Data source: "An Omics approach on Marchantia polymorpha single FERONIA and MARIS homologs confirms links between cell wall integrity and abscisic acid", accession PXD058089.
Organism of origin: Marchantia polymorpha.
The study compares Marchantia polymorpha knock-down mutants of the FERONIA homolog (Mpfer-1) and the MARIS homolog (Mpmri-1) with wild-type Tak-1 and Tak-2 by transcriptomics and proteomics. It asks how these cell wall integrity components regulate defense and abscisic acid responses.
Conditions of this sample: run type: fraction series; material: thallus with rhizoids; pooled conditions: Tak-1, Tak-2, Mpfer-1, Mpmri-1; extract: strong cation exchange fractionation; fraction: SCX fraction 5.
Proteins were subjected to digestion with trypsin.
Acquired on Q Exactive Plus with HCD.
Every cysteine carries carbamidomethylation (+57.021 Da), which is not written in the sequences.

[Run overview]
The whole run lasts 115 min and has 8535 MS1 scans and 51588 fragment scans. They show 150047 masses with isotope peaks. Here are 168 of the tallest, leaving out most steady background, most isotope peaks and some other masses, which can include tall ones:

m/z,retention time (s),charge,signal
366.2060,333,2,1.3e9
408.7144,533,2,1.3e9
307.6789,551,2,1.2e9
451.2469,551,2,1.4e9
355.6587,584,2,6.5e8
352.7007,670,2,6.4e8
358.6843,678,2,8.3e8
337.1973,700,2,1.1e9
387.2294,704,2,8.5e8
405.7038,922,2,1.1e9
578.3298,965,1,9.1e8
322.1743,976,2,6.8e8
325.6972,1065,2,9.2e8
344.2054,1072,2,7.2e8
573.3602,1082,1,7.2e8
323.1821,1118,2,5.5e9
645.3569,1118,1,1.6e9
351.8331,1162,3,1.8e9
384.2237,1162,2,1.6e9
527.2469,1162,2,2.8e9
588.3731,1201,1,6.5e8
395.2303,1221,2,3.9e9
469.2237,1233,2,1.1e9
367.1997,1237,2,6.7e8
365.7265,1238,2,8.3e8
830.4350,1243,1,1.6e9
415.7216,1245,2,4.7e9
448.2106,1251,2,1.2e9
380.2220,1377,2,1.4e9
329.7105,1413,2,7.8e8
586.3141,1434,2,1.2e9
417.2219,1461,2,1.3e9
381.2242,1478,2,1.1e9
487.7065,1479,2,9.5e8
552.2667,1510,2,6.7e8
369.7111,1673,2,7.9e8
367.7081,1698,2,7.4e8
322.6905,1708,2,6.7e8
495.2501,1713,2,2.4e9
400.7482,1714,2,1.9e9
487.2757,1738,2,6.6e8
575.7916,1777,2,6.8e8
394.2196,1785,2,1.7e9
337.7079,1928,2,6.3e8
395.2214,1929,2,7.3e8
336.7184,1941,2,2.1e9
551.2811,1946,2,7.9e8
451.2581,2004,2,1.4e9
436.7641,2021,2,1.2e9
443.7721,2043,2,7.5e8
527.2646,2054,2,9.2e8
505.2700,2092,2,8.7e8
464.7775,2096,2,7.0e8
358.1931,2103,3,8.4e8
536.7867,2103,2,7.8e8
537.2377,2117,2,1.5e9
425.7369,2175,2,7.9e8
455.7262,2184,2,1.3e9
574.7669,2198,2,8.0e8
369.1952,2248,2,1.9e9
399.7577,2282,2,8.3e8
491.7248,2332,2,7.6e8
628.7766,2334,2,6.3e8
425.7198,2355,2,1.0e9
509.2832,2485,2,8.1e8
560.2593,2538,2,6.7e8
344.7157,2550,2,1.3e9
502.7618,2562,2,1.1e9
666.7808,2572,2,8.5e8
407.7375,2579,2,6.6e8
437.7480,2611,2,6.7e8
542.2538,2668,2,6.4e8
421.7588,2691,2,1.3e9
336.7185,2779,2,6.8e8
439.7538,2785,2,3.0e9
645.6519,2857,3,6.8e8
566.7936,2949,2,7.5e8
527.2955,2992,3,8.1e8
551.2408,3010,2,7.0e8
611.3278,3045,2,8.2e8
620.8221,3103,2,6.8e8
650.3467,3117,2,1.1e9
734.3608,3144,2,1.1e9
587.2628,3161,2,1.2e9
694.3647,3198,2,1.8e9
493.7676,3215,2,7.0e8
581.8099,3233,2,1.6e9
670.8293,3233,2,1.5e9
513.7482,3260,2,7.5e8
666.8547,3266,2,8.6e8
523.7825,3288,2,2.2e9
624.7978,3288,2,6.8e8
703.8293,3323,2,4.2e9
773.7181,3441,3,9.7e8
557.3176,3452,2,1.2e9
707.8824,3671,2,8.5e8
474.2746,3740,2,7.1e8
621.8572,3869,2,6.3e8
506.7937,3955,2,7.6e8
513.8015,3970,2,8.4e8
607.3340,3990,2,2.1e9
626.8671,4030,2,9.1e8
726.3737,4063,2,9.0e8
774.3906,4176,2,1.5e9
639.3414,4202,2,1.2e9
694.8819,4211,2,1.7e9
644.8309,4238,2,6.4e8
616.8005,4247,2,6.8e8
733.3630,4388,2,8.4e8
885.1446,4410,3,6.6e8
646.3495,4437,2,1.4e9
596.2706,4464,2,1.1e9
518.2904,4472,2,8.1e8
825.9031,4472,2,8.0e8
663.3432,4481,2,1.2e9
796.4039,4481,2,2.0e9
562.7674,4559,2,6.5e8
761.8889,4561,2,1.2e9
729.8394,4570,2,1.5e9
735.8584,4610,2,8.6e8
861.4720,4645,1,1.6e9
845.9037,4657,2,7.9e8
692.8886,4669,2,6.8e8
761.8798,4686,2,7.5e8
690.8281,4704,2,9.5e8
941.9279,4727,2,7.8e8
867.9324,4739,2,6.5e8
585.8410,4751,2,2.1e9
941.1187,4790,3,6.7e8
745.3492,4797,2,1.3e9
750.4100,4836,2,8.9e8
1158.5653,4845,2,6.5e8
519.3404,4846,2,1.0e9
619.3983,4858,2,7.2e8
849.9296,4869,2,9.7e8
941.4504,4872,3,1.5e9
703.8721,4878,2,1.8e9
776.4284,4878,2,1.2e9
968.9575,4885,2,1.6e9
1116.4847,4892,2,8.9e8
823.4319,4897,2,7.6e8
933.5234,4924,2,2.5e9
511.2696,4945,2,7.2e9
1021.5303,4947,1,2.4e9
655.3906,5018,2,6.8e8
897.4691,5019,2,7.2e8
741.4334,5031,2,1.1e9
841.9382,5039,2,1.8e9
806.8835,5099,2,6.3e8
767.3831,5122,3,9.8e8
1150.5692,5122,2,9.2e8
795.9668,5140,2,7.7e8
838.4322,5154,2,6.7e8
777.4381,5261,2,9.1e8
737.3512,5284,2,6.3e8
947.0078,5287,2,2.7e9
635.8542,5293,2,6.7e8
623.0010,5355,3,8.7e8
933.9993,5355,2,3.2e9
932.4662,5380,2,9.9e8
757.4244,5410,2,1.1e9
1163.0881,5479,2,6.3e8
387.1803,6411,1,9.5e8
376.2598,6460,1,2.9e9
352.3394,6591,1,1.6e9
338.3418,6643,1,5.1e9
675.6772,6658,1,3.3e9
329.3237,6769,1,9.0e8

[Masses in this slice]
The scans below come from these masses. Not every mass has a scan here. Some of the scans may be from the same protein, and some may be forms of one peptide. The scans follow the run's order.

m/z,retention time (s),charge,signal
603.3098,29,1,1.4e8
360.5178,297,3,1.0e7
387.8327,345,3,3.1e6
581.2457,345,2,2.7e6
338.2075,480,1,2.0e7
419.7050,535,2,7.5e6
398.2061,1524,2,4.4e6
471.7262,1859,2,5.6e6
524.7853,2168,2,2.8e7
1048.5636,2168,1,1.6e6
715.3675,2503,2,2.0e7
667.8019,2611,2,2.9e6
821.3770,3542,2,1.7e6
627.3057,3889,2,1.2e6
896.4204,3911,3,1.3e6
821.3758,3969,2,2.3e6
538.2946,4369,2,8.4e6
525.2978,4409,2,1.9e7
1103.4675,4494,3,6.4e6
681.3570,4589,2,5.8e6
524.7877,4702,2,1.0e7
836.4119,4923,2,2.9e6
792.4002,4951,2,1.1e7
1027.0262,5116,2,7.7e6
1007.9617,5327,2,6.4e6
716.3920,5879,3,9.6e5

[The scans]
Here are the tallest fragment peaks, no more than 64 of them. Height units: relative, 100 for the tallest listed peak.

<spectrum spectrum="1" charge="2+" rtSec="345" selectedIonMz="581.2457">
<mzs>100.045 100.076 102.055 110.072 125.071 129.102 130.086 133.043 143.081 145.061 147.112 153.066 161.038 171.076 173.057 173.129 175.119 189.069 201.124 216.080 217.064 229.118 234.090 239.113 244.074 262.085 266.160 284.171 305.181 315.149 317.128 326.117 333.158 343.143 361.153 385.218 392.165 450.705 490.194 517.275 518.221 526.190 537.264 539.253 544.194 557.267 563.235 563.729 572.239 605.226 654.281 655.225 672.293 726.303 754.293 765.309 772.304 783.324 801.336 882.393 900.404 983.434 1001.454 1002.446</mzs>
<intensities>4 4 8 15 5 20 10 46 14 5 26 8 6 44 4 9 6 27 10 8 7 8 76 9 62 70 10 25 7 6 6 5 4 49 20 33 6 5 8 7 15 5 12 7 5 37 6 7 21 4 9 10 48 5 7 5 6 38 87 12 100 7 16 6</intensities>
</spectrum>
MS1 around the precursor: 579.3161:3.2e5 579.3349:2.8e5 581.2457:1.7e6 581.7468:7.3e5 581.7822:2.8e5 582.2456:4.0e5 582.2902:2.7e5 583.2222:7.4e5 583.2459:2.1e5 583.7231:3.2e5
Fragment assignments: y1 +K 147.112, y2 +H 284.171, y3 +T 385.218, y5 +GD 557.267, y6 +D 672.293, y7 +E 801.336, y8 +V 900.404, y8++ 450.705, y9 +T 1001.454, b2 +CT 262.085, b3 +V 361.153, b4 +E 490.194, b5 +D 605.226, y1-H2O 129.102, y1-NH3 130.086, y2-H2O 266.160, y5-H2O 539.253, y6-H2O 654.281, y7-H2O 783.324, y7-H2O++ 392.165, y8-H2O 882.393, y9-H2O 983.434, b2-H2O 244.074, b3-H2O 343.143, a1 133.043, a2 234.090, a3 333.158, prec-H2O++ 572.239, int. DG-CO 145.061, int. DG 173.057, int. TV-CO 173.129, int. TV 201.124, int. VE 229.118, int. TH 239.113, Imm-E 102.055, Imm-H 110.072
Match: CTVEDGDTHK
Certainty: 99%
Next best: -

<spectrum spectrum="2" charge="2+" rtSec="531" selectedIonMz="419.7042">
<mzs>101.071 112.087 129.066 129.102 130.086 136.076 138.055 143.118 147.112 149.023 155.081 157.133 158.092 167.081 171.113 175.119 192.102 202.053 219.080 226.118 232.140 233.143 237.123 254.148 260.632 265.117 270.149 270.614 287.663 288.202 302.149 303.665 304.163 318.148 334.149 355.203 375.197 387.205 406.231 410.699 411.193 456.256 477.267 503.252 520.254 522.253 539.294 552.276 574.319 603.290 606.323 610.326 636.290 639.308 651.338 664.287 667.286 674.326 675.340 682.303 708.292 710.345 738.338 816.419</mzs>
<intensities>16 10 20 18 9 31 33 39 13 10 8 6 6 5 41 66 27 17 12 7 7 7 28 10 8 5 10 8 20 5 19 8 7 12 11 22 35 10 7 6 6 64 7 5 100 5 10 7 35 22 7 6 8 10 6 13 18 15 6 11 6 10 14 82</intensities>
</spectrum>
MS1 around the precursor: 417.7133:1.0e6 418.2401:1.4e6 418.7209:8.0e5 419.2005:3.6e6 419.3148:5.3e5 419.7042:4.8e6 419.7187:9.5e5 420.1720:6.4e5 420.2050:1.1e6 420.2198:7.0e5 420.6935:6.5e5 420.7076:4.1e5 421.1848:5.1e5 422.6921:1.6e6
Fragment assignments: y1 +K 147.112, y5 552.276, y6 +S 639.308, y7 +A 710.345, b2 +GA 129.066, y1-H2O 129.102, y1-NH3 130.086, a2 101.071, prec-H2O++ 410.699, prec-NH3++ 411.193
Match: GAASGFSNK
Certainty: 70%
Next best: -

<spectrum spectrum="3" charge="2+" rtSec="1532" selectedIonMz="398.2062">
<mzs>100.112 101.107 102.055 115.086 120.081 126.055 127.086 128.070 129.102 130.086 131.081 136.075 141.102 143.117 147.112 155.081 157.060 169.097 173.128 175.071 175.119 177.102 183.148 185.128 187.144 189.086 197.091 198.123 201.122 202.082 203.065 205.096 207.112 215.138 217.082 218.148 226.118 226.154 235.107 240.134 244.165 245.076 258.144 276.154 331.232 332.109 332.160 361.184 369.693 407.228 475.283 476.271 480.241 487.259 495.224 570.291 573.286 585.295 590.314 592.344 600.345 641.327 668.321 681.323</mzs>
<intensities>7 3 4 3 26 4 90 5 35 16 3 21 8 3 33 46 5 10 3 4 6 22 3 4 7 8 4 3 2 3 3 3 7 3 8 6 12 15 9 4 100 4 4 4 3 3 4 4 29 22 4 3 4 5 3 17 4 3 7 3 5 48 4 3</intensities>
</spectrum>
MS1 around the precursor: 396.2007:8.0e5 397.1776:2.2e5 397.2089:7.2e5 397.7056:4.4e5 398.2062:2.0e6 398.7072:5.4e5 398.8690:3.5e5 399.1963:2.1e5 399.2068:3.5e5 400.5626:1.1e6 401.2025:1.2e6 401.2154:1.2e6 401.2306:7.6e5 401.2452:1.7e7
Fragment assignments: y1 +K 147.112, y2 +P 244.165, y3 +Y 407.228, y4 +Y 570.291, y5 +A 641.327, y6++ +P 369.693, b2 +GP 155.081, b3 +A 226.118, y1-H2O 129.102, y1-NH3 130.086, y2-H2O 226.154, y6-NH3++ 361.184, a2 127.086, a3 198.123, int. PA-CO 141.102, int. PA 169.097, int. AY-CO 207.112, int. AY 235.107, int. PAY 332.160, int. PAYY 495.224, Imm-K 101.107, Imm-Y 136.075
Match: GPAYYPK
Certainty: 99%
Next best: -

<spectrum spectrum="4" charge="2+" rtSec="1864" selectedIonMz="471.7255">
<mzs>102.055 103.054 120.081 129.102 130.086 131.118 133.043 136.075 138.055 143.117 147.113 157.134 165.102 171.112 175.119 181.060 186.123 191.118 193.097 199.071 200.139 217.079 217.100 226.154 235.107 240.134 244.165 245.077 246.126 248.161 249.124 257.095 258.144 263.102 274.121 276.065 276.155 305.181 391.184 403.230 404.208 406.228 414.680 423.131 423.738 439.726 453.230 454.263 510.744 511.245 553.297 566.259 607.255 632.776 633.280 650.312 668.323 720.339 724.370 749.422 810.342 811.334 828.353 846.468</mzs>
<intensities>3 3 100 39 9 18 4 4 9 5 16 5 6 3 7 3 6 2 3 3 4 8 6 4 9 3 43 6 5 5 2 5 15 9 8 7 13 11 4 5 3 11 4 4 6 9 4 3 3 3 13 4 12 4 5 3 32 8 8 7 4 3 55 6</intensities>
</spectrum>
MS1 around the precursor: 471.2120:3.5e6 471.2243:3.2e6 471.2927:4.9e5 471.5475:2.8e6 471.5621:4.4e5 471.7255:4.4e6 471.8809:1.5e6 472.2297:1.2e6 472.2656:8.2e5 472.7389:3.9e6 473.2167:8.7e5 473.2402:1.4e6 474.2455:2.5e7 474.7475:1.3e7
Fragment assignments: y1 +K 147.113, y2 +T 248.161, y3 +G 305.181, y4 +T 406.228, y5 +F 553.297, y6 +D 668.323, y7 +C 828.353, y7++ 414.680, b2 +IC 274.121, y1-H2O 129.102, y1-NH3 130.086, y6-H2O 650.312, y7-H2O 810.342, y7-NH3 811.334, a2 246.126, int. DF-CO 235.107, int. FT 249.124, int. DF 263.102, int. CD 276.065, int. CDF 423.131, Imm-F 120.081, Imm-C(cam) 133.043
Match: ICDFTGTK at M+1
Certainty: 99%
Next best: -

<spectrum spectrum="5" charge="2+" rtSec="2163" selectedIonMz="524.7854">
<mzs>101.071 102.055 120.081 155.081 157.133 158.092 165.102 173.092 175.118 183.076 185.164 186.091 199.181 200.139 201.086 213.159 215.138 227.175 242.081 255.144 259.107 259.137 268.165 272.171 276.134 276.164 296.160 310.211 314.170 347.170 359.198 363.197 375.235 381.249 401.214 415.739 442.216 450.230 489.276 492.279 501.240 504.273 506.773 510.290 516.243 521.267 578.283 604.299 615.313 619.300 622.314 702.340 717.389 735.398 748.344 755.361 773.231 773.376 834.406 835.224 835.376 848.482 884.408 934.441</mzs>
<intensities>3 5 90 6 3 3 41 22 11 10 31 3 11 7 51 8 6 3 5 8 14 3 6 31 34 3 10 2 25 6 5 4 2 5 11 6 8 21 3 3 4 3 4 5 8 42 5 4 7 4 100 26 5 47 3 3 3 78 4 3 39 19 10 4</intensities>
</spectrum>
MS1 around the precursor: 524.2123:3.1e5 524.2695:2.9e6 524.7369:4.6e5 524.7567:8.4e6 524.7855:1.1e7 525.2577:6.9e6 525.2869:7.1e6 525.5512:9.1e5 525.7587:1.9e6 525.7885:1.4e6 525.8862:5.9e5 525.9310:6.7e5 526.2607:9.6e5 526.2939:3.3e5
Fragment assignments: y1 +R 175.118, y2 +T 276.164, y3 +S 363.197, y4 +S 450.230, y5 +A 521.267, y6 +T 622.314, y7 +L 735.398, y8 +L 848.482, b2 +EA 201.086, b3 +L 314.170, y1-NH3 158.092, y2-NH3 259.137, y6-H2O 604.299, y7-H2O 717.389, y7-H2O++ 359.198, y8-H2O++ 415.739, b2-H2O 183.076, b3-H2O 296.160, b5-H2O 510.290, a1 102.055, a2 173.092, int. LL-CO 199.181, int. LT 215.138, int. LL 227.175
Match: EALLTASSTR
Certainty: 99%
Next best: -
Probably mixed in: FQASVDEPR, charge 2, m/z 524.76; its peaks: y2 272.171, b2 276.134, b3 347.170, y3 401.214, y4 516.243, y6 702.340, y7 773.376

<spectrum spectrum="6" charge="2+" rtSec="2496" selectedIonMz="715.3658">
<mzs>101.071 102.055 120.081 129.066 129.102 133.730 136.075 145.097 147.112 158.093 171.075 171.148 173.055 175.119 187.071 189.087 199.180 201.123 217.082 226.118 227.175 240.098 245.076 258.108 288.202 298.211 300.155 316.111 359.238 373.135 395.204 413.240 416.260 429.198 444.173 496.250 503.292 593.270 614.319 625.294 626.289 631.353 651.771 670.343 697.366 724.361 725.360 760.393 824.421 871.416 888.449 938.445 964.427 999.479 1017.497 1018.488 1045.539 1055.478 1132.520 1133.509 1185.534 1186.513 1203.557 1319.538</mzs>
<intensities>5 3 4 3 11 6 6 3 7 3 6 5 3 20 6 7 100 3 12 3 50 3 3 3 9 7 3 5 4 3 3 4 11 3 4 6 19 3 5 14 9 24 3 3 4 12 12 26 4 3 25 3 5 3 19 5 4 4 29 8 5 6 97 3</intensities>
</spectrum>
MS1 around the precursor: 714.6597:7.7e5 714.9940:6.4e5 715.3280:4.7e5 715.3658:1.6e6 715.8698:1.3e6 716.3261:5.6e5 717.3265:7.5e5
Fragment assignments: y1 +R 175.119, y2 +I 288.202, y3 +A 359.238, y4 +G 416.260, y5 +S 503.292, y6 +Q 631.353, y7 +E 760.393, y8 +Q 888.449, y9 +E 1017.497, y10 +D 1132.520, y11 +A 1203.557, b2 +LI 227.175, b3 +A 298.211, b4 +D 413.240, b6 +EQ 670.343, y1-NH3 158.093, y6-NH3 614.319, y9-H2O 999.479, a2 199.180, int. GA 129.066, int. AD 187.071, int. DE-CO 217.082, int. EQ-H2O 240.098, int. DE 245.076, int. EQ 258.108, int. IAD 300.155, int. ADE 316.111, int. DEQ 373.135, int. IADE 429.198, int. ADEQ 444.173, Imm-Q 101.071, Imm-E 102.055
Match: LIADEQEQSGAIR
Certainty: 99%
Next best: -

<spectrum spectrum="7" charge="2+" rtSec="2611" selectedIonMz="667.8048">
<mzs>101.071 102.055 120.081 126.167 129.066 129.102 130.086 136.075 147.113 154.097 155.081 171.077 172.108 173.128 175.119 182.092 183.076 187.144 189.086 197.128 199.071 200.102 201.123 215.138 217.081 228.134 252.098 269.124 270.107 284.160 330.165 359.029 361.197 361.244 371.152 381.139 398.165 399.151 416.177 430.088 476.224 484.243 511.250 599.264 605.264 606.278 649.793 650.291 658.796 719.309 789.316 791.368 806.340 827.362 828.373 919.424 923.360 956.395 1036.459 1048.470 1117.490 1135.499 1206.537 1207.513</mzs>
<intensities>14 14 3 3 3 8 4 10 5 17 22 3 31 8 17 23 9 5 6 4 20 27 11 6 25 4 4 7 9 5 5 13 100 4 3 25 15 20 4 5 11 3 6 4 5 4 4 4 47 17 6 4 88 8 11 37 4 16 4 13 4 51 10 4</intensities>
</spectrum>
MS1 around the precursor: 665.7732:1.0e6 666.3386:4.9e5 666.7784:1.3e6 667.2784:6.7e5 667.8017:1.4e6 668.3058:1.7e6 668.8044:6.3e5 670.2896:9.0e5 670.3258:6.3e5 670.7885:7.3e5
Fragment assignments: y1 +R 175.119, y2 +W 361.197, y3 +D 476.224, y4 +E 605.264, y5 +N 719.309, y6 +S 806.340, y7 +I 919.424, y8 +E 1048.470, y9 +S 1135.499, y10 +A 1206.537, b2 +QA 200.102, b4 +SE 416.177, y6-NH3 789.316, y9-H2O 1117.490, b2-H2O 182.092, b2-NH3 183.076, b3-H2O 269.124, b3-NH3 270.107, b4-H2O 398.165, b4-NH3 399.151, b5-H2O 511.250, b6-NH3 599.264, b9-H2O 956.395, a1 101.071, a2 172.108, prec-H2O++ 658.796, int. IS-CO 173.128, int. SE-CO 189.086, int. SE-H2O 199.071, int. IS 201.123, int. SE 217.081, int. SEI 330.165, Imm-E 102.055
Match: QASEISNEDWR
Certainty: 99%
Next best: -

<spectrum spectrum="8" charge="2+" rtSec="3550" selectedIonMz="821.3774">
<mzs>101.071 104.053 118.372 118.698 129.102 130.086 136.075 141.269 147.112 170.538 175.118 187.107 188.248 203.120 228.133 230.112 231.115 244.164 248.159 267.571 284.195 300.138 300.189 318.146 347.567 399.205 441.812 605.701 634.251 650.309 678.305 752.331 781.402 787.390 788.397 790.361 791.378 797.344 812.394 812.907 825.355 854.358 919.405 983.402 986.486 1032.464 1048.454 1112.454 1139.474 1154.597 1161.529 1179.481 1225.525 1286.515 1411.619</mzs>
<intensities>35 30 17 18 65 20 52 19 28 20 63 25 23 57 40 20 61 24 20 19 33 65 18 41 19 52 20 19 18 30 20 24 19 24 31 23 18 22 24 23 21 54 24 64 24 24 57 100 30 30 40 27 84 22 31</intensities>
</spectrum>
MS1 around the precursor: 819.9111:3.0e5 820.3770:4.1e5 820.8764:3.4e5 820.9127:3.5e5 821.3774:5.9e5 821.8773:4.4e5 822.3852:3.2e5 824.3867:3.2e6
Fragment assignments: y1 +R 175.118, y6 650.309, y7 +M[Oxidation] 797.344, y8 +G 854.358, y9 +E 983.402, y10 +E 1112.454, y11 +L 1225.525, y13 +SV 1411.619, b2 +MV 231.115, b3 +S 318.146, b7 788.397, y8-CH4SO 790.361, y9-CH4SO 919.405, y10-CH4SO 1048.454, y11-CH4SO 1161.529, b3-H2O 300.138, b4-H2O 399.205, a2 203.120, int. VS 187.107, int. SVL 300.189, Imm-M 104.053
Match: MVSVLEEGM[Oxidation]SASTER
Certainty: 99%
Next best: -

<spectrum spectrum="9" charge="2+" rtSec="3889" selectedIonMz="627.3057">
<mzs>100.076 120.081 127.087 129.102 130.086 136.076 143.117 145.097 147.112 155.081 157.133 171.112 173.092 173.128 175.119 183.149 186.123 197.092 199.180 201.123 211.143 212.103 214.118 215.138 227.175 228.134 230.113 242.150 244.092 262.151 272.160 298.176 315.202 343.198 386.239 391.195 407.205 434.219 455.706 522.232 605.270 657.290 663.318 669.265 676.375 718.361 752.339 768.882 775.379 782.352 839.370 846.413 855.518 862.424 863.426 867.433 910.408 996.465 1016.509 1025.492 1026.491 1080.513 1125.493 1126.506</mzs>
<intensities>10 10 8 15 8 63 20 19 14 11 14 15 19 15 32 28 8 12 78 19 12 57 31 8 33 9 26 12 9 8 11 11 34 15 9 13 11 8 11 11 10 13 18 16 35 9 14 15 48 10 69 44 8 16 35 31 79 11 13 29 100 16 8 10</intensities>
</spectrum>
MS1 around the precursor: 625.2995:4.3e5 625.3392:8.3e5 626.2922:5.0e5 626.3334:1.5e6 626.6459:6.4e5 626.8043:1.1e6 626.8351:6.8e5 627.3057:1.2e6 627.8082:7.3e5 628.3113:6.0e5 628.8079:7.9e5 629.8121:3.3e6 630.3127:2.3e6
Fragment assignments: y1 +R 175.119, y3 +TM 407.205, y4 +D 522.232, y5 +M[Oxidation] 669.265, y6 +L 782.352, y7 +G 839.370, y8 +A 910.408, y8++ 455.706, y10 +GL 1080.513, b2 +AT 173.092, b3 +G 230.113, b4 +L 343.198, y5-CH4SO 605.270, y8-CH4SO 846.413, y10-CH4SO 1016.509, b2-H2O 155.081, b3-H2O 212.103, a2 145.097, a4 315.202, int. GLA 242.150, int. TGL 272.160
Match: ATGLAGLM[Oxidation]DTMR at M+1
Certainty: 99%
Next best: -

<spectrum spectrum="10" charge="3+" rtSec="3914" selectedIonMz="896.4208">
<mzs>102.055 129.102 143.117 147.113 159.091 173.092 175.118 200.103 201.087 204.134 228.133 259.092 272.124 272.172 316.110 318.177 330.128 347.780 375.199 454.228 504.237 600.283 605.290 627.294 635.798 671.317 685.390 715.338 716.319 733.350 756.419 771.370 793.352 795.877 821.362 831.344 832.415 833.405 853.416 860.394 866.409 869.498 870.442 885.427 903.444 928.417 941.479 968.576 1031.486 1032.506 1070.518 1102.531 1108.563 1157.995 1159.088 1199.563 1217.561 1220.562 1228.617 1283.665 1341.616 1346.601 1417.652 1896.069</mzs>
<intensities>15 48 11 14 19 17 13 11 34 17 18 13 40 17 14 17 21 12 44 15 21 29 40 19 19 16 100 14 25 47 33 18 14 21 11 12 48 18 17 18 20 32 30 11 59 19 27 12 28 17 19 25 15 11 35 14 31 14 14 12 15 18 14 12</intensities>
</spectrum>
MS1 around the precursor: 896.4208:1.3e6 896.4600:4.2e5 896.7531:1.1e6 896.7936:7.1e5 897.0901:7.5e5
Fragment assignments: y1 +K 147.113, y2 +G 204.134, y3 +N 318.177, y4 +G 375.199, y5 +E 504.237, y6 +T 605.290, y7 +Q 733.350, y8 +V 832.415, y9 +A 903.444, y11 +AQ 1102.531, y12 +D 1217.561, y13 +E 1346.601, y14 +A 1417.652, b7 771.370, b8 +V 870.442, b9 +A 941.479, b10 +E 1070.518, b11 +E 1199.563, b11++ 600.283, b12++ +A 635.798, b13 +A 1341.616, b13++ 671.317, b15++ +ED 793.352, b18++ +AQA 928.417, y1-H2O 129.102, y7-H2O 715.338, y7-NH3 716.319, y9-H2O 885.427, b8-NH3 853.416, b12-NH3++ 627.294, int. QA 200.103, int. VQ 228.133, int. EE 259.092, int. AED 316.110, int. AEE 330.128, Imm-E 102.055
Match: KQANTNNVAEEAAEDAQAVQTEGNGK
Certainty: 99%
Next best: -
Probably mixed in: EAAVTTSTADKDLTADEVLAPPSEKK, charge 3, m/z 896.46; its peaks: b2 201.087, b3 272.124, y6 685.390, y7 756.419, y9 968.576

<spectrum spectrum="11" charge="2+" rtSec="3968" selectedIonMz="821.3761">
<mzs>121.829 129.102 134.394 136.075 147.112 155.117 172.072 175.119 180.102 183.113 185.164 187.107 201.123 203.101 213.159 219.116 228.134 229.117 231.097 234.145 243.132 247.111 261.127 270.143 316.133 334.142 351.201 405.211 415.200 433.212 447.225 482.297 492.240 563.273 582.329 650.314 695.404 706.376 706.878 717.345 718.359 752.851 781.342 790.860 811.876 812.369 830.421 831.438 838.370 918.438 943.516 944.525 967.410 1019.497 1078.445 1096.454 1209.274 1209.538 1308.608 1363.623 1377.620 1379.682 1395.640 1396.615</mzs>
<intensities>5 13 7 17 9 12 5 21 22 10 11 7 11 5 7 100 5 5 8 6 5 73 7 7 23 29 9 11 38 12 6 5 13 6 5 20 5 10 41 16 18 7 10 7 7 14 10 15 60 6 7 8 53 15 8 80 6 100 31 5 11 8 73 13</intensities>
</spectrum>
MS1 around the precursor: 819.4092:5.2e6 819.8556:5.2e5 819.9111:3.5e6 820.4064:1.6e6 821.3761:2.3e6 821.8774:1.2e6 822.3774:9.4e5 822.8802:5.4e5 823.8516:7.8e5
Fragment assignments: y1 +R 175.119, y3 +TE 405.211, y4 +S 492.240, y5 +A 563.273, y6 +S 650.314, y7 +M 781.342, y8 +G 838.370, y9 +E 967.410, y10 +E 1096.454, y11 +L 1209.538, y12 +V 1308.608, y13 +S 1395.640, b2 +M[Oxidation]V 247.111, b3 +S 334.142, b4 +V 433.212, y10-H2O 1078.445, y13-H2O 1377.620, b2-CH4SO 183.113, b3-CH4SO 270.143, b3-H2O 316.133, b4-H2O 415.200, b5-CH4SO 482.297, a2 219.116, prec-H2O++ 812.369, int. VL-CO 185.164, int. VS 187.107, int. TE-CO 203.101, int. VL 213.159, int. TE 231.097, int. LE 243.132
Match: M[Oxidation]VSVLEEGMSASTER
Certainty: 99%
Next best: -

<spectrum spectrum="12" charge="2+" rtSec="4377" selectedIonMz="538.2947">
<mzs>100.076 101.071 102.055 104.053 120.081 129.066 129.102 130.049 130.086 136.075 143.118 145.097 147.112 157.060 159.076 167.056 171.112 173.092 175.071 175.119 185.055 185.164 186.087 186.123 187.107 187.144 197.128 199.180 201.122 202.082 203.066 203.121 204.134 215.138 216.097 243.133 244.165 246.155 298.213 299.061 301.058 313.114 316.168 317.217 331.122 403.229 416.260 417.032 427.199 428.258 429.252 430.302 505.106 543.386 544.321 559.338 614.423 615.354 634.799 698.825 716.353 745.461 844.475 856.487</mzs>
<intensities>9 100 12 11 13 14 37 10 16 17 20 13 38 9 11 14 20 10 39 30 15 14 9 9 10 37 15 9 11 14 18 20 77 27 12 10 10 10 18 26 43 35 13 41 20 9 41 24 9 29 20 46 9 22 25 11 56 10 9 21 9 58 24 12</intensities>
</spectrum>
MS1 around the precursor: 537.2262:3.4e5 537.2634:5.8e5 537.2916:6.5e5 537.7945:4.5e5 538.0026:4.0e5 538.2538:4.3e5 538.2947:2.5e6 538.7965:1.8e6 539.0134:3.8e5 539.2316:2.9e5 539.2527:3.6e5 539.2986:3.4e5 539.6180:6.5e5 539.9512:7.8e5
Fragment assignments: y1 +K 147.112, y2 +G 204.134, y3 +I 317.217, y4 +L 430.302, y5 +I 543.386, y6 +A 614.423, y7 +M 745.461, b2 +DS 203.066, b3 +Q 331.122, y1-H2O 129.102, y1-NH3 130.086, y2-H2O 186.123, y2-NH3 187.107, y8-NH3 856.487, b2-H2O 185.055, b3-H2O 313.114, a2 175.071, int. AIL 298.213, int. MAI 316.168, int. MAIL 429.252, Imm-Q 101.071, Imm-M 104.053
Match: DSQMAILIGK
Certainty: 99%
Next best: -

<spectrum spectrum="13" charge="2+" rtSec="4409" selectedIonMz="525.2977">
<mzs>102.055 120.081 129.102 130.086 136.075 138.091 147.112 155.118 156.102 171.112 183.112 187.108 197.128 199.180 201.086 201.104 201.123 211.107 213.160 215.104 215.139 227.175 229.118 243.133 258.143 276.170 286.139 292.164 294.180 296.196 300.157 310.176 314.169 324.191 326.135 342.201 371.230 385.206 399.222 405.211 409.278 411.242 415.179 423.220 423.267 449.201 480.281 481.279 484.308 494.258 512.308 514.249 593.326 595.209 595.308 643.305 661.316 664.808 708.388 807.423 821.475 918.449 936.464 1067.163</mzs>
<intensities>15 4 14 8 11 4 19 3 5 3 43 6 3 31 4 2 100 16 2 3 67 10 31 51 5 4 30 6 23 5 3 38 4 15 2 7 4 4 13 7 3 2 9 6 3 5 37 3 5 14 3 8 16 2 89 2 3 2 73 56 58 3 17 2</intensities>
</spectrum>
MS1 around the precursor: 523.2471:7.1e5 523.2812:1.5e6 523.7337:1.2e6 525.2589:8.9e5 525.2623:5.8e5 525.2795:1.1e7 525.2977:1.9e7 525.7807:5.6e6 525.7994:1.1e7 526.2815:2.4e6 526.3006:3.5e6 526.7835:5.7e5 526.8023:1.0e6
Fragment assignments: y1 +K 147.112, y2 +Y 310.176, y4 +GL 480.281, y5 +D 595.308, y6 +I 708.388, y7 +L 821.475, y7++ 411.242, b2 +EV 229.118, b3 +L 342.201, y1-H2O 129.102, y1-NH3 130.086, y2-H2O 292.164, b2-H2O 211.107, b3-H2O 324.191, a1 102.055, a2 201.123, int. GL 171.112, int. LI-CO 199.180, int. VL 213.160, int. LI 227.175, int. IDG 286.139, int. LIDG 399.222, int. DGLY 449.201, Imm-Y 136.075
Match: EVLIDGLYK
Certainty: 99%
Next best: -
Probably mixed in: LEVDVAEFK, charge 2, m/z 525.28; its peaks: b2 243.133, y2 294.180, y3 423.220, y4 494.258, y5 593.326, y7 807.423, y8 936.464

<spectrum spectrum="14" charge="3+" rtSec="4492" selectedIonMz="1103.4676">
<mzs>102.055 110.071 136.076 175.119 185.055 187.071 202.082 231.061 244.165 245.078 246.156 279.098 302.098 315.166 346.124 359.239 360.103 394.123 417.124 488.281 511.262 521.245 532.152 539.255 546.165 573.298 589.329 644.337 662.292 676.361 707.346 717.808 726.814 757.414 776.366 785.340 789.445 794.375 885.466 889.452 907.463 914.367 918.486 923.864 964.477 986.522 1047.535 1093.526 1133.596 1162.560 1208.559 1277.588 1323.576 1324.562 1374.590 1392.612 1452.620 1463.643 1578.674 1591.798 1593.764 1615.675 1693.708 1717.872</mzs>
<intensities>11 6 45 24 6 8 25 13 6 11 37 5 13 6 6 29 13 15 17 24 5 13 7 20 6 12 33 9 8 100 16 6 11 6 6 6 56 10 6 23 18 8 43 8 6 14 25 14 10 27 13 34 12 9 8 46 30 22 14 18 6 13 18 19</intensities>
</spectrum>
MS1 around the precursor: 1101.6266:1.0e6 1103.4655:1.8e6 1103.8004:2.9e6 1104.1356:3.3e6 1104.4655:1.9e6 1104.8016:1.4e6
Fragment assignments: y1 +R 175.119, y2 +A 246.156, y3 +I 359.239, y4 +E 488.281, y5 +T 589.329, y6 +S 676.361, y7 +L 789.445, y8 +E 918.486, y9 +E 1047.535, y10 +D 1162.560, y11 +D 1277.588, y12 +D 1392.612, y13 +A 1463.643, y14 +D 1578.674, y15 +D 1693.708, b2 +SN 202.082, b3 +I 315.166, b5 +SH 539.255, b7 +PA 707.346, b8 +S 794.375, b9 +I 907.463, b10 +G 964.477, b11 +E 1093.526, b12 +D 1208.559, b13 +D 1323.576, b13++ 662.292, b14 +E 1452.620, b14++ 726.814, b15 +Y 1615.675, y12-H2O 1374.590, b2-NH3 185.055, b5-H2O 521.245, b8-H2O 776.366, b9-H2O 889.452, b14-H2O++ 717.808, b17-H2O++ 914.367, a5 511.262, int. GE 187.071, int. DD 231.061, int. ED 245.078, int. YD 279.098, int. GED 302.098, int. EDD 360.103, int. YDD 394.123, int. GEDD 417.124, Imm-E 102.055, Imm-H 110.071, Imm-Y 136.076
Match: SNISHPASIGEDDEYDDADDDEELSTEIAR
Certainty: 99%
Next best: -

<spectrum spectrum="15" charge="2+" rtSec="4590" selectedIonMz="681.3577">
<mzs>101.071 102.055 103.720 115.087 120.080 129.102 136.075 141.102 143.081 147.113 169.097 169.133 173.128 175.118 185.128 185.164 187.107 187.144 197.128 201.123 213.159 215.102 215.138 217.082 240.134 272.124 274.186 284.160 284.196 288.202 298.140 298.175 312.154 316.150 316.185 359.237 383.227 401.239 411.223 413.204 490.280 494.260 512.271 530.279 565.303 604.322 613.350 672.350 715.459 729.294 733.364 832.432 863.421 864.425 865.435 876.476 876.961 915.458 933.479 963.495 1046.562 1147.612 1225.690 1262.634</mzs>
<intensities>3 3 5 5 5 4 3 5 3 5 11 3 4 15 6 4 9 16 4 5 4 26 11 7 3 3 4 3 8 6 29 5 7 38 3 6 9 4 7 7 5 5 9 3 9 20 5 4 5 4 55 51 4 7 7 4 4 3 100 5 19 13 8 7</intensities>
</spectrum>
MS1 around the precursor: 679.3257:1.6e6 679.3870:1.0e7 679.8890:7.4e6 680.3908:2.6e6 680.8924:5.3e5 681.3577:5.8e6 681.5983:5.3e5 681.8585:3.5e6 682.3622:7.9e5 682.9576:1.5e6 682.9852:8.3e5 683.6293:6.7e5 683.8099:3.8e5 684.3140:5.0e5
Fragment assignments: y1 +R 175.118, y2 +L 288.202, y3 +A 359.237, y4 +M 490.280, y5 +N 604.322, y6 +E 733.364, y7 +V 832.432, y8 +T 933.479, y9 +L 1046.562, y10 +T 1147.612, y11 +D 1262.634, b2 +VD 215.102, b3 +T 316.150, b5 +LT 530.279, y10-H2O++ 565.303, b3-H2O 298.140, b4-H2O 411.223, b5-H2O 512.271, a2 187.107, prec-H2O++ 672.350, int. TV-CO 173.128, int. AL 185.128, int. TL-CO 187.144, int. TL-H2O 197.128, int. TV 201.123, int. TL 215.138, int. DT 217.082, int. TLT-H2O 298.175, int. TLT 316.185, Imm-E 102.055
Match: VDTLTVENMALR
Certainty: 99%
Next best: -

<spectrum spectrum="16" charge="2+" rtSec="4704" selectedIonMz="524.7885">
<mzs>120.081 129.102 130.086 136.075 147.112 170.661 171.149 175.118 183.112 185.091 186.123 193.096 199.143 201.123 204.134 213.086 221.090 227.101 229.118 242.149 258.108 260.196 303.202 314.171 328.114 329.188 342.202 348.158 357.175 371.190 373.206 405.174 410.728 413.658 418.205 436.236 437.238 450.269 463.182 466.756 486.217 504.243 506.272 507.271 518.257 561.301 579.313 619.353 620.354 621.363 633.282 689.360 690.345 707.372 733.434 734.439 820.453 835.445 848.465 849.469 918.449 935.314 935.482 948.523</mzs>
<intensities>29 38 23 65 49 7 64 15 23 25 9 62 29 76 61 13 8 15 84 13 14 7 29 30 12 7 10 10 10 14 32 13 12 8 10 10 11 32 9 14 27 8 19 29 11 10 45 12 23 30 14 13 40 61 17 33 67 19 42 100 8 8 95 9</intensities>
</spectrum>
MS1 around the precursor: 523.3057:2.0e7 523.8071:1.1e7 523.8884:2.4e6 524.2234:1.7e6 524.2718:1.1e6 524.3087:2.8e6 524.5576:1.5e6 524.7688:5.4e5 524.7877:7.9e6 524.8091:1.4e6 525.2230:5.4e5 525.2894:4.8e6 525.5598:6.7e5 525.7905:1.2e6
Fragment assignments: y1 +K 147.112, y2 +G 204.134, y3 +V 303.202, y4 +F 450.269, y5 +E 579.313, y6 +Q 707.372, y7 +I 820.453, y7++ 410.728, y8 +D 935.482, b2 +ID 229.118, b3 +I 342.202, y1-H2O 129.102, y1-NH3 130.086, y2-H2O 186.123, y5-H2O 561.301, y6-H2O 689.360, y6-NH3 690.345, y8-NH3 918.449, a2 201.123, int. IQ 242.149, int. QE 258.108, int. DIQ 357.175, int. IQE 371.190, int. QEF 405.174, int. DIQE 486.217, int. QEFV 504.243, int. IQEF 518.257, Imm-F 120.081
Match: IDIQEFVGK
Certainty: 99%
Next best: -

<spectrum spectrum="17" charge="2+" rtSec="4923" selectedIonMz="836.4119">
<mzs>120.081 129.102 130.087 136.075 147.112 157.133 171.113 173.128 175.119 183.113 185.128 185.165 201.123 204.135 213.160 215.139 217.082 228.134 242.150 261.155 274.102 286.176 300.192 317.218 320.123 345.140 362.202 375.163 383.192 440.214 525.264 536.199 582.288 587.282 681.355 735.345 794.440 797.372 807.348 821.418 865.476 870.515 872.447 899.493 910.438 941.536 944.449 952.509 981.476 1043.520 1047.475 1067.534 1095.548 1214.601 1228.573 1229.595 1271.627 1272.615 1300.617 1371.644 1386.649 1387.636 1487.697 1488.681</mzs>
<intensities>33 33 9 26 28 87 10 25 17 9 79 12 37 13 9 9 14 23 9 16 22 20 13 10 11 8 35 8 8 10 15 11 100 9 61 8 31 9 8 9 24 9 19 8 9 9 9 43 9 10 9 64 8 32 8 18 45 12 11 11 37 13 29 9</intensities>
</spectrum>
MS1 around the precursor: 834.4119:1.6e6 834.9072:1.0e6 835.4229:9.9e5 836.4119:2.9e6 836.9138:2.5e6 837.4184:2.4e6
Fragment assignments: y1 +K 147.112, y2 +N 261.155, y3 +T 362.202, y4 +Y 525.264, y5 +G 582.288, y6 +V 681.355, y7 +L 794.440, y8 +A 865.476, y9 +S 952.509, y10 +D 1067.534, y11 +F 1214.601, y12 +G 1271.627, y13 +N[Deamidated] 1386.649, y14 +T 1487.697, b2 +AL 185.128, b3 +T 286.176, b8 807.348, y1-H2O 129.102, y1-NH3 130.087, y14-H2O++ 735.345, b4-H2O 383.192, b5-H2O 440.214, b6-H2O 587.282, a2 157.133, int. LV-CO 185.165, int. LV 213.160, int. LT 215.139, int. TN[Deamidated] 217.082, int. TN[Deamidated]G 274.102, int. N[Deamidated]GF 320.123, Imm-F 120.081, Imm-Y 136.075
Match: ALTN[Deamidated]GFDSALVGYTNK
Certainty: 99%
Next best: -

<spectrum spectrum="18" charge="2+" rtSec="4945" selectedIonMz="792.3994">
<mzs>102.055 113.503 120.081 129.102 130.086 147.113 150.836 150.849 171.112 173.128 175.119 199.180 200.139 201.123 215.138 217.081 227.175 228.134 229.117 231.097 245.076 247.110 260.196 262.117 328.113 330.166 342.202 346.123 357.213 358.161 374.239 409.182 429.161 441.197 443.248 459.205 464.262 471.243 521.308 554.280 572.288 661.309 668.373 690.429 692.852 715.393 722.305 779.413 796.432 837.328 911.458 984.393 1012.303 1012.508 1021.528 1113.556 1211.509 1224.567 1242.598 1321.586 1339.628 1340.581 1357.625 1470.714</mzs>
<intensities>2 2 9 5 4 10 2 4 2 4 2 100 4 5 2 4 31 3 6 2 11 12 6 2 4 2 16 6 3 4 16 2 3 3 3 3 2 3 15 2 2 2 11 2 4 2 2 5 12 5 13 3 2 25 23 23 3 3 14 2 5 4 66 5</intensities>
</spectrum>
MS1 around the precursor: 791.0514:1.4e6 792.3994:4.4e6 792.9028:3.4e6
Fragment assignments: y1 +K 147.113, y2 +L 260.196, y3 +N 374.239, y4 +F 521.308, y5 +F 668.373, y6 +Q 796.432, y7 +D 911.458, y8 +T 1012.508, y9 +T 1113.556, y10 +E 1242.598, y11 +D 1357.625, y12 +I 1470.714, b2 +II 227.175, b3 +D 342.202, b4 +E 471.243, b5 +T 572.288, y1-H2O 129.102, y1-NH3 130.086, y3-NH3 357.213, y6-NH3 779.413, b5-H2O 554.280, a2 199.180, a4 443.248, int. NL-CO 200.139, int. ID-CO 201.123, int. TD 217.081, int. NL 228.134, int. ID 229.117, int. ET 231.097, int. DE 245.076, int. FN 262.117, int. DET-H2O 328.113, int. DET 346.123, int. IDE 358.161, int. IDET 459.205, Imm-E 102.055, Imm-F 120.081
Match: IIDETTDQFFNLK
Certainty: 99%
Next best: -

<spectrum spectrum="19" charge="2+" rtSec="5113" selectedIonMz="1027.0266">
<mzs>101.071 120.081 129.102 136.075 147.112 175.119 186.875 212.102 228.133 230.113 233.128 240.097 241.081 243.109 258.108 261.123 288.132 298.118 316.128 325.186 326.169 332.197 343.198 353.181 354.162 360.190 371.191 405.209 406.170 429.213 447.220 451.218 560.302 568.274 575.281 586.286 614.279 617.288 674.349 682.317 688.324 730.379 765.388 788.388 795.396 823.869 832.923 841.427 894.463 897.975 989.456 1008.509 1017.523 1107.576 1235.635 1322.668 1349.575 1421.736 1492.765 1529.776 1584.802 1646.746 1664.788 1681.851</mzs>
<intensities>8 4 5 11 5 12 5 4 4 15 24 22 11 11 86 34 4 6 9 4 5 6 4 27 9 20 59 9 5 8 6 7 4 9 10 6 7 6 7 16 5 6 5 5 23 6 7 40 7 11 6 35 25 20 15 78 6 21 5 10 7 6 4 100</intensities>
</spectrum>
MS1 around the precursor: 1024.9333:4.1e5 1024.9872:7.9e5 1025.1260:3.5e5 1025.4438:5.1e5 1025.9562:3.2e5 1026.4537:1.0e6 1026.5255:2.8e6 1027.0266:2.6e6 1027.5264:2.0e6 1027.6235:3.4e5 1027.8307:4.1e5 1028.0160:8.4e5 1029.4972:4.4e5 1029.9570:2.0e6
Fragment assignments: y1 +R 175.119, y3 +TE 405.209, y4 +Y 568.274, y5 +N 682.317, y6 +L 795.396, y7 +V 894.463, y8 +N 1008.509, y9 +V 1107.576, y10 +Q 1235.635, y11 +S 1322.668, y12 +V 1421.736, y13 +Y 1584.802, y14 +P 1681.851, y14++ 841.427, y15++ +I 897.975, b2 +QE 258.108, b3 +I 371.191, b6 +PYV 730.379, y14-NH3++ 832.923, b2-H2O 240.097, b2-NH3 241.081, b3-H2O 353.181, b3-NH3 354.162, b4-NH3 451.218, b5-NH3 614.279, a1 101.071, a2 230.113, a3 343.198, prec-H2O++ 1017.523, int. QV 228.133, int. PY-CO 233.128, int. PY 261.123, int. PYV 360.190, int. PYVS 447.220, int. PYVSQ 575.281, int. PYVSQV 674.349, Imm-Y 136.075
Match: QEIPYVSQVNVLNYTER at M+1
Certainty: 99%
Next best: -

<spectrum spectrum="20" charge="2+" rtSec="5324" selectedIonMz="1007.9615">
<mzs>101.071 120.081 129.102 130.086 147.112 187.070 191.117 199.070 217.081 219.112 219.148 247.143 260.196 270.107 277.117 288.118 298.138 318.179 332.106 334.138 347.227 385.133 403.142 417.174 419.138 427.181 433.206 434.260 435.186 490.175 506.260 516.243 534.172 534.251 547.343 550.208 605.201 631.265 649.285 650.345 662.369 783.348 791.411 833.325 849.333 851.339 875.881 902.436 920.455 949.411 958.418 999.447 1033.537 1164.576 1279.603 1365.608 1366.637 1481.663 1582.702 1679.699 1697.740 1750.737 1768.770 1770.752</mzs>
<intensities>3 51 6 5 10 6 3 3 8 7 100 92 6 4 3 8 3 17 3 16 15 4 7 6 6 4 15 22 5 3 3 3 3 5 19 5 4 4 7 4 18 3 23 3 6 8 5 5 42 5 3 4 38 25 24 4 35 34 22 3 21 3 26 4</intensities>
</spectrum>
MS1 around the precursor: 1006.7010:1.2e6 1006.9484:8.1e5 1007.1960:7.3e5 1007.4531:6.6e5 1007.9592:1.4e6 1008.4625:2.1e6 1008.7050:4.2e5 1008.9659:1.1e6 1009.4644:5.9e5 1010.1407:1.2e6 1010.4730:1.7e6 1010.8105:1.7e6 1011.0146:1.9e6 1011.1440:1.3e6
Fragment assignments: y1 +K 147.112, y2 +L 260.196, y3 +S 347.227, y4 +S 434.260, y5 +L 547.343, y6 +D 662.369, y7 +E 791.411, y8 +E 920.455, y9 +L 1033.537, y10 +M 1164.576, y11 +D 1279.603, y12 +S 1366.637, y13 +D 1481.663, y14 +T 1582.702, y15 +D 1697.740, y16 +A 1768.770, y17++ +F 958.418, b2 +VF 247.143, b3 +A 318.179, b4 +D 433.206, b5 +T 534.251, b6 +D 649.285, b8 +SD 851.339, y1-H2O 129.102, y1-NH3 130.086, y8-H2O 902.436, y14-NH3++ 783.348, y16-H2O++ 875.881, y17-H2O++ 949.411, b5-H2O 516.243, b6-H2O 631.265, b8-H2O 833.325, a2 219.148, a5 506.260, prec-NH3++ 999.447, int. AD 187.070, int. FA-CO 191.117, int. DT-H2O 199.070, int. DT 217.081, int. FA 219.112, int. ADT-H2O 270.107, int. ADT 288.118, int. DTD 332.106, int. FAD 334.138, int. ADTD 403.142, int. DTDS 419.138, int. FADT 435.186, Imm-F 120.081
Match: VFADTDSDMLEEDLSSLK
Certainty: 99%
Next best: -

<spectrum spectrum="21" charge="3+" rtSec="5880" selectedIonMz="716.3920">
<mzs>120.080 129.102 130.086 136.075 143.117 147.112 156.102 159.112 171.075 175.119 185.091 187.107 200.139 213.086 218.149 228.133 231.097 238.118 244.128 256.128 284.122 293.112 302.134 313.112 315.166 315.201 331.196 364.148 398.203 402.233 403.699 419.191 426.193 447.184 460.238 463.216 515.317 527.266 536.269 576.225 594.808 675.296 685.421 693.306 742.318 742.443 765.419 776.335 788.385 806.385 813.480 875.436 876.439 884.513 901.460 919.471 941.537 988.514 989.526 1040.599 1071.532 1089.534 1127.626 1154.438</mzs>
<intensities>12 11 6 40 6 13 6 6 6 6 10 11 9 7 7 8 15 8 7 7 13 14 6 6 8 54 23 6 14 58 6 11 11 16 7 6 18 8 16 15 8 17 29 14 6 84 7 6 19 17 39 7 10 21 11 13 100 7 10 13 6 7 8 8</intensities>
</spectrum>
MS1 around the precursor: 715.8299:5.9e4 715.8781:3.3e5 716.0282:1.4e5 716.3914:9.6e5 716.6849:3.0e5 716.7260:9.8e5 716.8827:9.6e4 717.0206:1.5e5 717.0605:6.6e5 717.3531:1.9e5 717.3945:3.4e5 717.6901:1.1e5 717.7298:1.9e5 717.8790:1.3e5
Fragment assignments: y1 +K 147.112, y2 +A 218.149, y3 +P 315.201, y4 +S 402.233, y5 +I 515.317, y7 +GL 685.421, y8 +G 742.443, y9 +A 813.480, y10 +A 884.513, y11 +G 941.537, y12 +V 1040.599, b2 +ET 231.097, b3 +A 302.134, b6 +YEV 693.306, b7 +L 806.385, b8 +L 919.471, y1-H2O 129.102, y1-NH3 130.086, y2-H2O 200.139, b2-H2O 213.086, b3-H2O 284.122, b4-H2O 447.184, b5-H2O 576.225, b6-H2O 675.296, b7-H2O 788.385, b8-H2O 901.460, b10-H2O 1089.534, int. SV-CO 159.112, int. SP 185.091, int. SV 187.107, int. VGA 228.133, int. SPA-H2O 238.118, int. SVG 244.128, int. SPA 256.128, int. YE 293.112, int. SVGA 315.166, int. AYE 364.148, int. AYEV 463.216, Imm-Y 136.075
Match: ETAYEVLLTSVGAAGGLISPAK
Certainty: 99%
Next best: -

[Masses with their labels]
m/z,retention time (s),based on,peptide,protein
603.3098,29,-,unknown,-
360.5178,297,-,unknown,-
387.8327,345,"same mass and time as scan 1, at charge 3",CTVEDGDTHK,MHD1 domain-containing protein (A0A176WGW9)
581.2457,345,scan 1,CTVEDGDTHK,MHD1 domain-containing protein (A0A176WGW9)
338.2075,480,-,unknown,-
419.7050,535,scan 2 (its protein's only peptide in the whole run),GAASGFSNK (uncertain),"Uncharacterized protein (A0AAF6B307), if the peptide is right (rests on one peptide)"
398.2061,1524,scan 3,GPAYYPK,Era-type G domain-containing protein (A0A176VGG6)
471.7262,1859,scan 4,ICDFTGTK at M+1,MHD1 domain-containing protein (A0A176WGW9)
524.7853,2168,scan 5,EALLTASSTR,MHD1 domain-containing protein (A0A176WGW9)
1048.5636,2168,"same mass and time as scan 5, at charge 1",EALLTASSTR,MHD1 domain-containing protein (A0A176WGW9)
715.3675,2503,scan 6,LIADEQEQSGAIR,MHD1 domain-containing protein (A0A176WGW9)
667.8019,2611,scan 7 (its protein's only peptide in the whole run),QASEISNEDWR,carnosine N-methyltransferase (A0A176WM30) (rests on one peptide)
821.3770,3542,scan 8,MVSVLEEGM[Oxidation]SASTER,Era-type G domain-containing protein (A0A176VGG6)
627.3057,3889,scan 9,ATGLAGLM[Oxidation]DTMR at M+1,MHD1 domain-containing protein (A0A176WGW9)
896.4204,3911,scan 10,KQANTNNVAEEAAEDAQAVQTEGNGK,BZIP domain-containing protein (A0A176VMX5)
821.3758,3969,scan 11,M[Oxidation]VSVLEEGMSASTER,Era-type G domain-containing protein (A0A176VGG6)
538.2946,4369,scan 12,DSQMAILIGK,Era-type G domain-containing protein (A0A176VGG6)
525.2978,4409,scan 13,EVLIDGLYK,MHD1 domain-containing protein (A0A176WGW9)
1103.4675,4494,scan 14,SNISHPASIGEDDEYDDADDDEELSTEIAR,MHD1 domain-containing protein (A0A176WGW9)
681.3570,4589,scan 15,VDTLTVENMALR,BZIP domain-containing protein (A0A176VMX5)
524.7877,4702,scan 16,IDIQEFVGK,Era-type G domain-containing protein (A0A176VGG6)
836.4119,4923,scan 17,ALTN[Deamidated]GFDSALVGYTNK,MHD1 domain-containing protein (A0A176WGW9)
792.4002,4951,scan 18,IIDETTDQFFNLK,MHD1 domain-containing protein (A0A176WGW9)
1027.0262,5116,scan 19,QEIPYVSQVNVLNYTER at M+1,Era-type G domain-containing protein (A0A176VGG6)
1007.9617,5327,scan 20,VFADTDSDMLEEDLSSLK,MHD1 domain-containing protein (A0A176WGW9)
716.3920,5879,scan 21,ETAYEVLLTSVGAAGGLISPAK,MHD1 domain-containing protein (A0A176WGW9)

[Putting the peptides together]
- Scans 1, 4, 5, 6, 9, 13, 14, 17, 18, 20 and 21: 11 peptides of MHD1 domain-containing protein (AXG93_3415s1050, A0A176WGW9). These scans cover residues 236-265, 292-313, 342-353, 368-377, 590-599, 646-658, 852-864, 874-889, 1063-1070, 1078-1086 and 1144-1161 of its 1253 residues.
- Scans 3, 8, 11, 12, 16 and 19: 5 peptides of Era-type G domain-containing protein (AXG93_1040s1460, A0A176VGG6). These scans cover residues 259-273, 332-338, 364-380, 397-406 and 420-428 of its 460 residues.
- Scans 10 and 15: 2 peptides of BZIP domain-containing protein (AXG93_4170s1230, A0A176VMX5). These scans cover residues 420-431 and 457-482 of its 524 residues.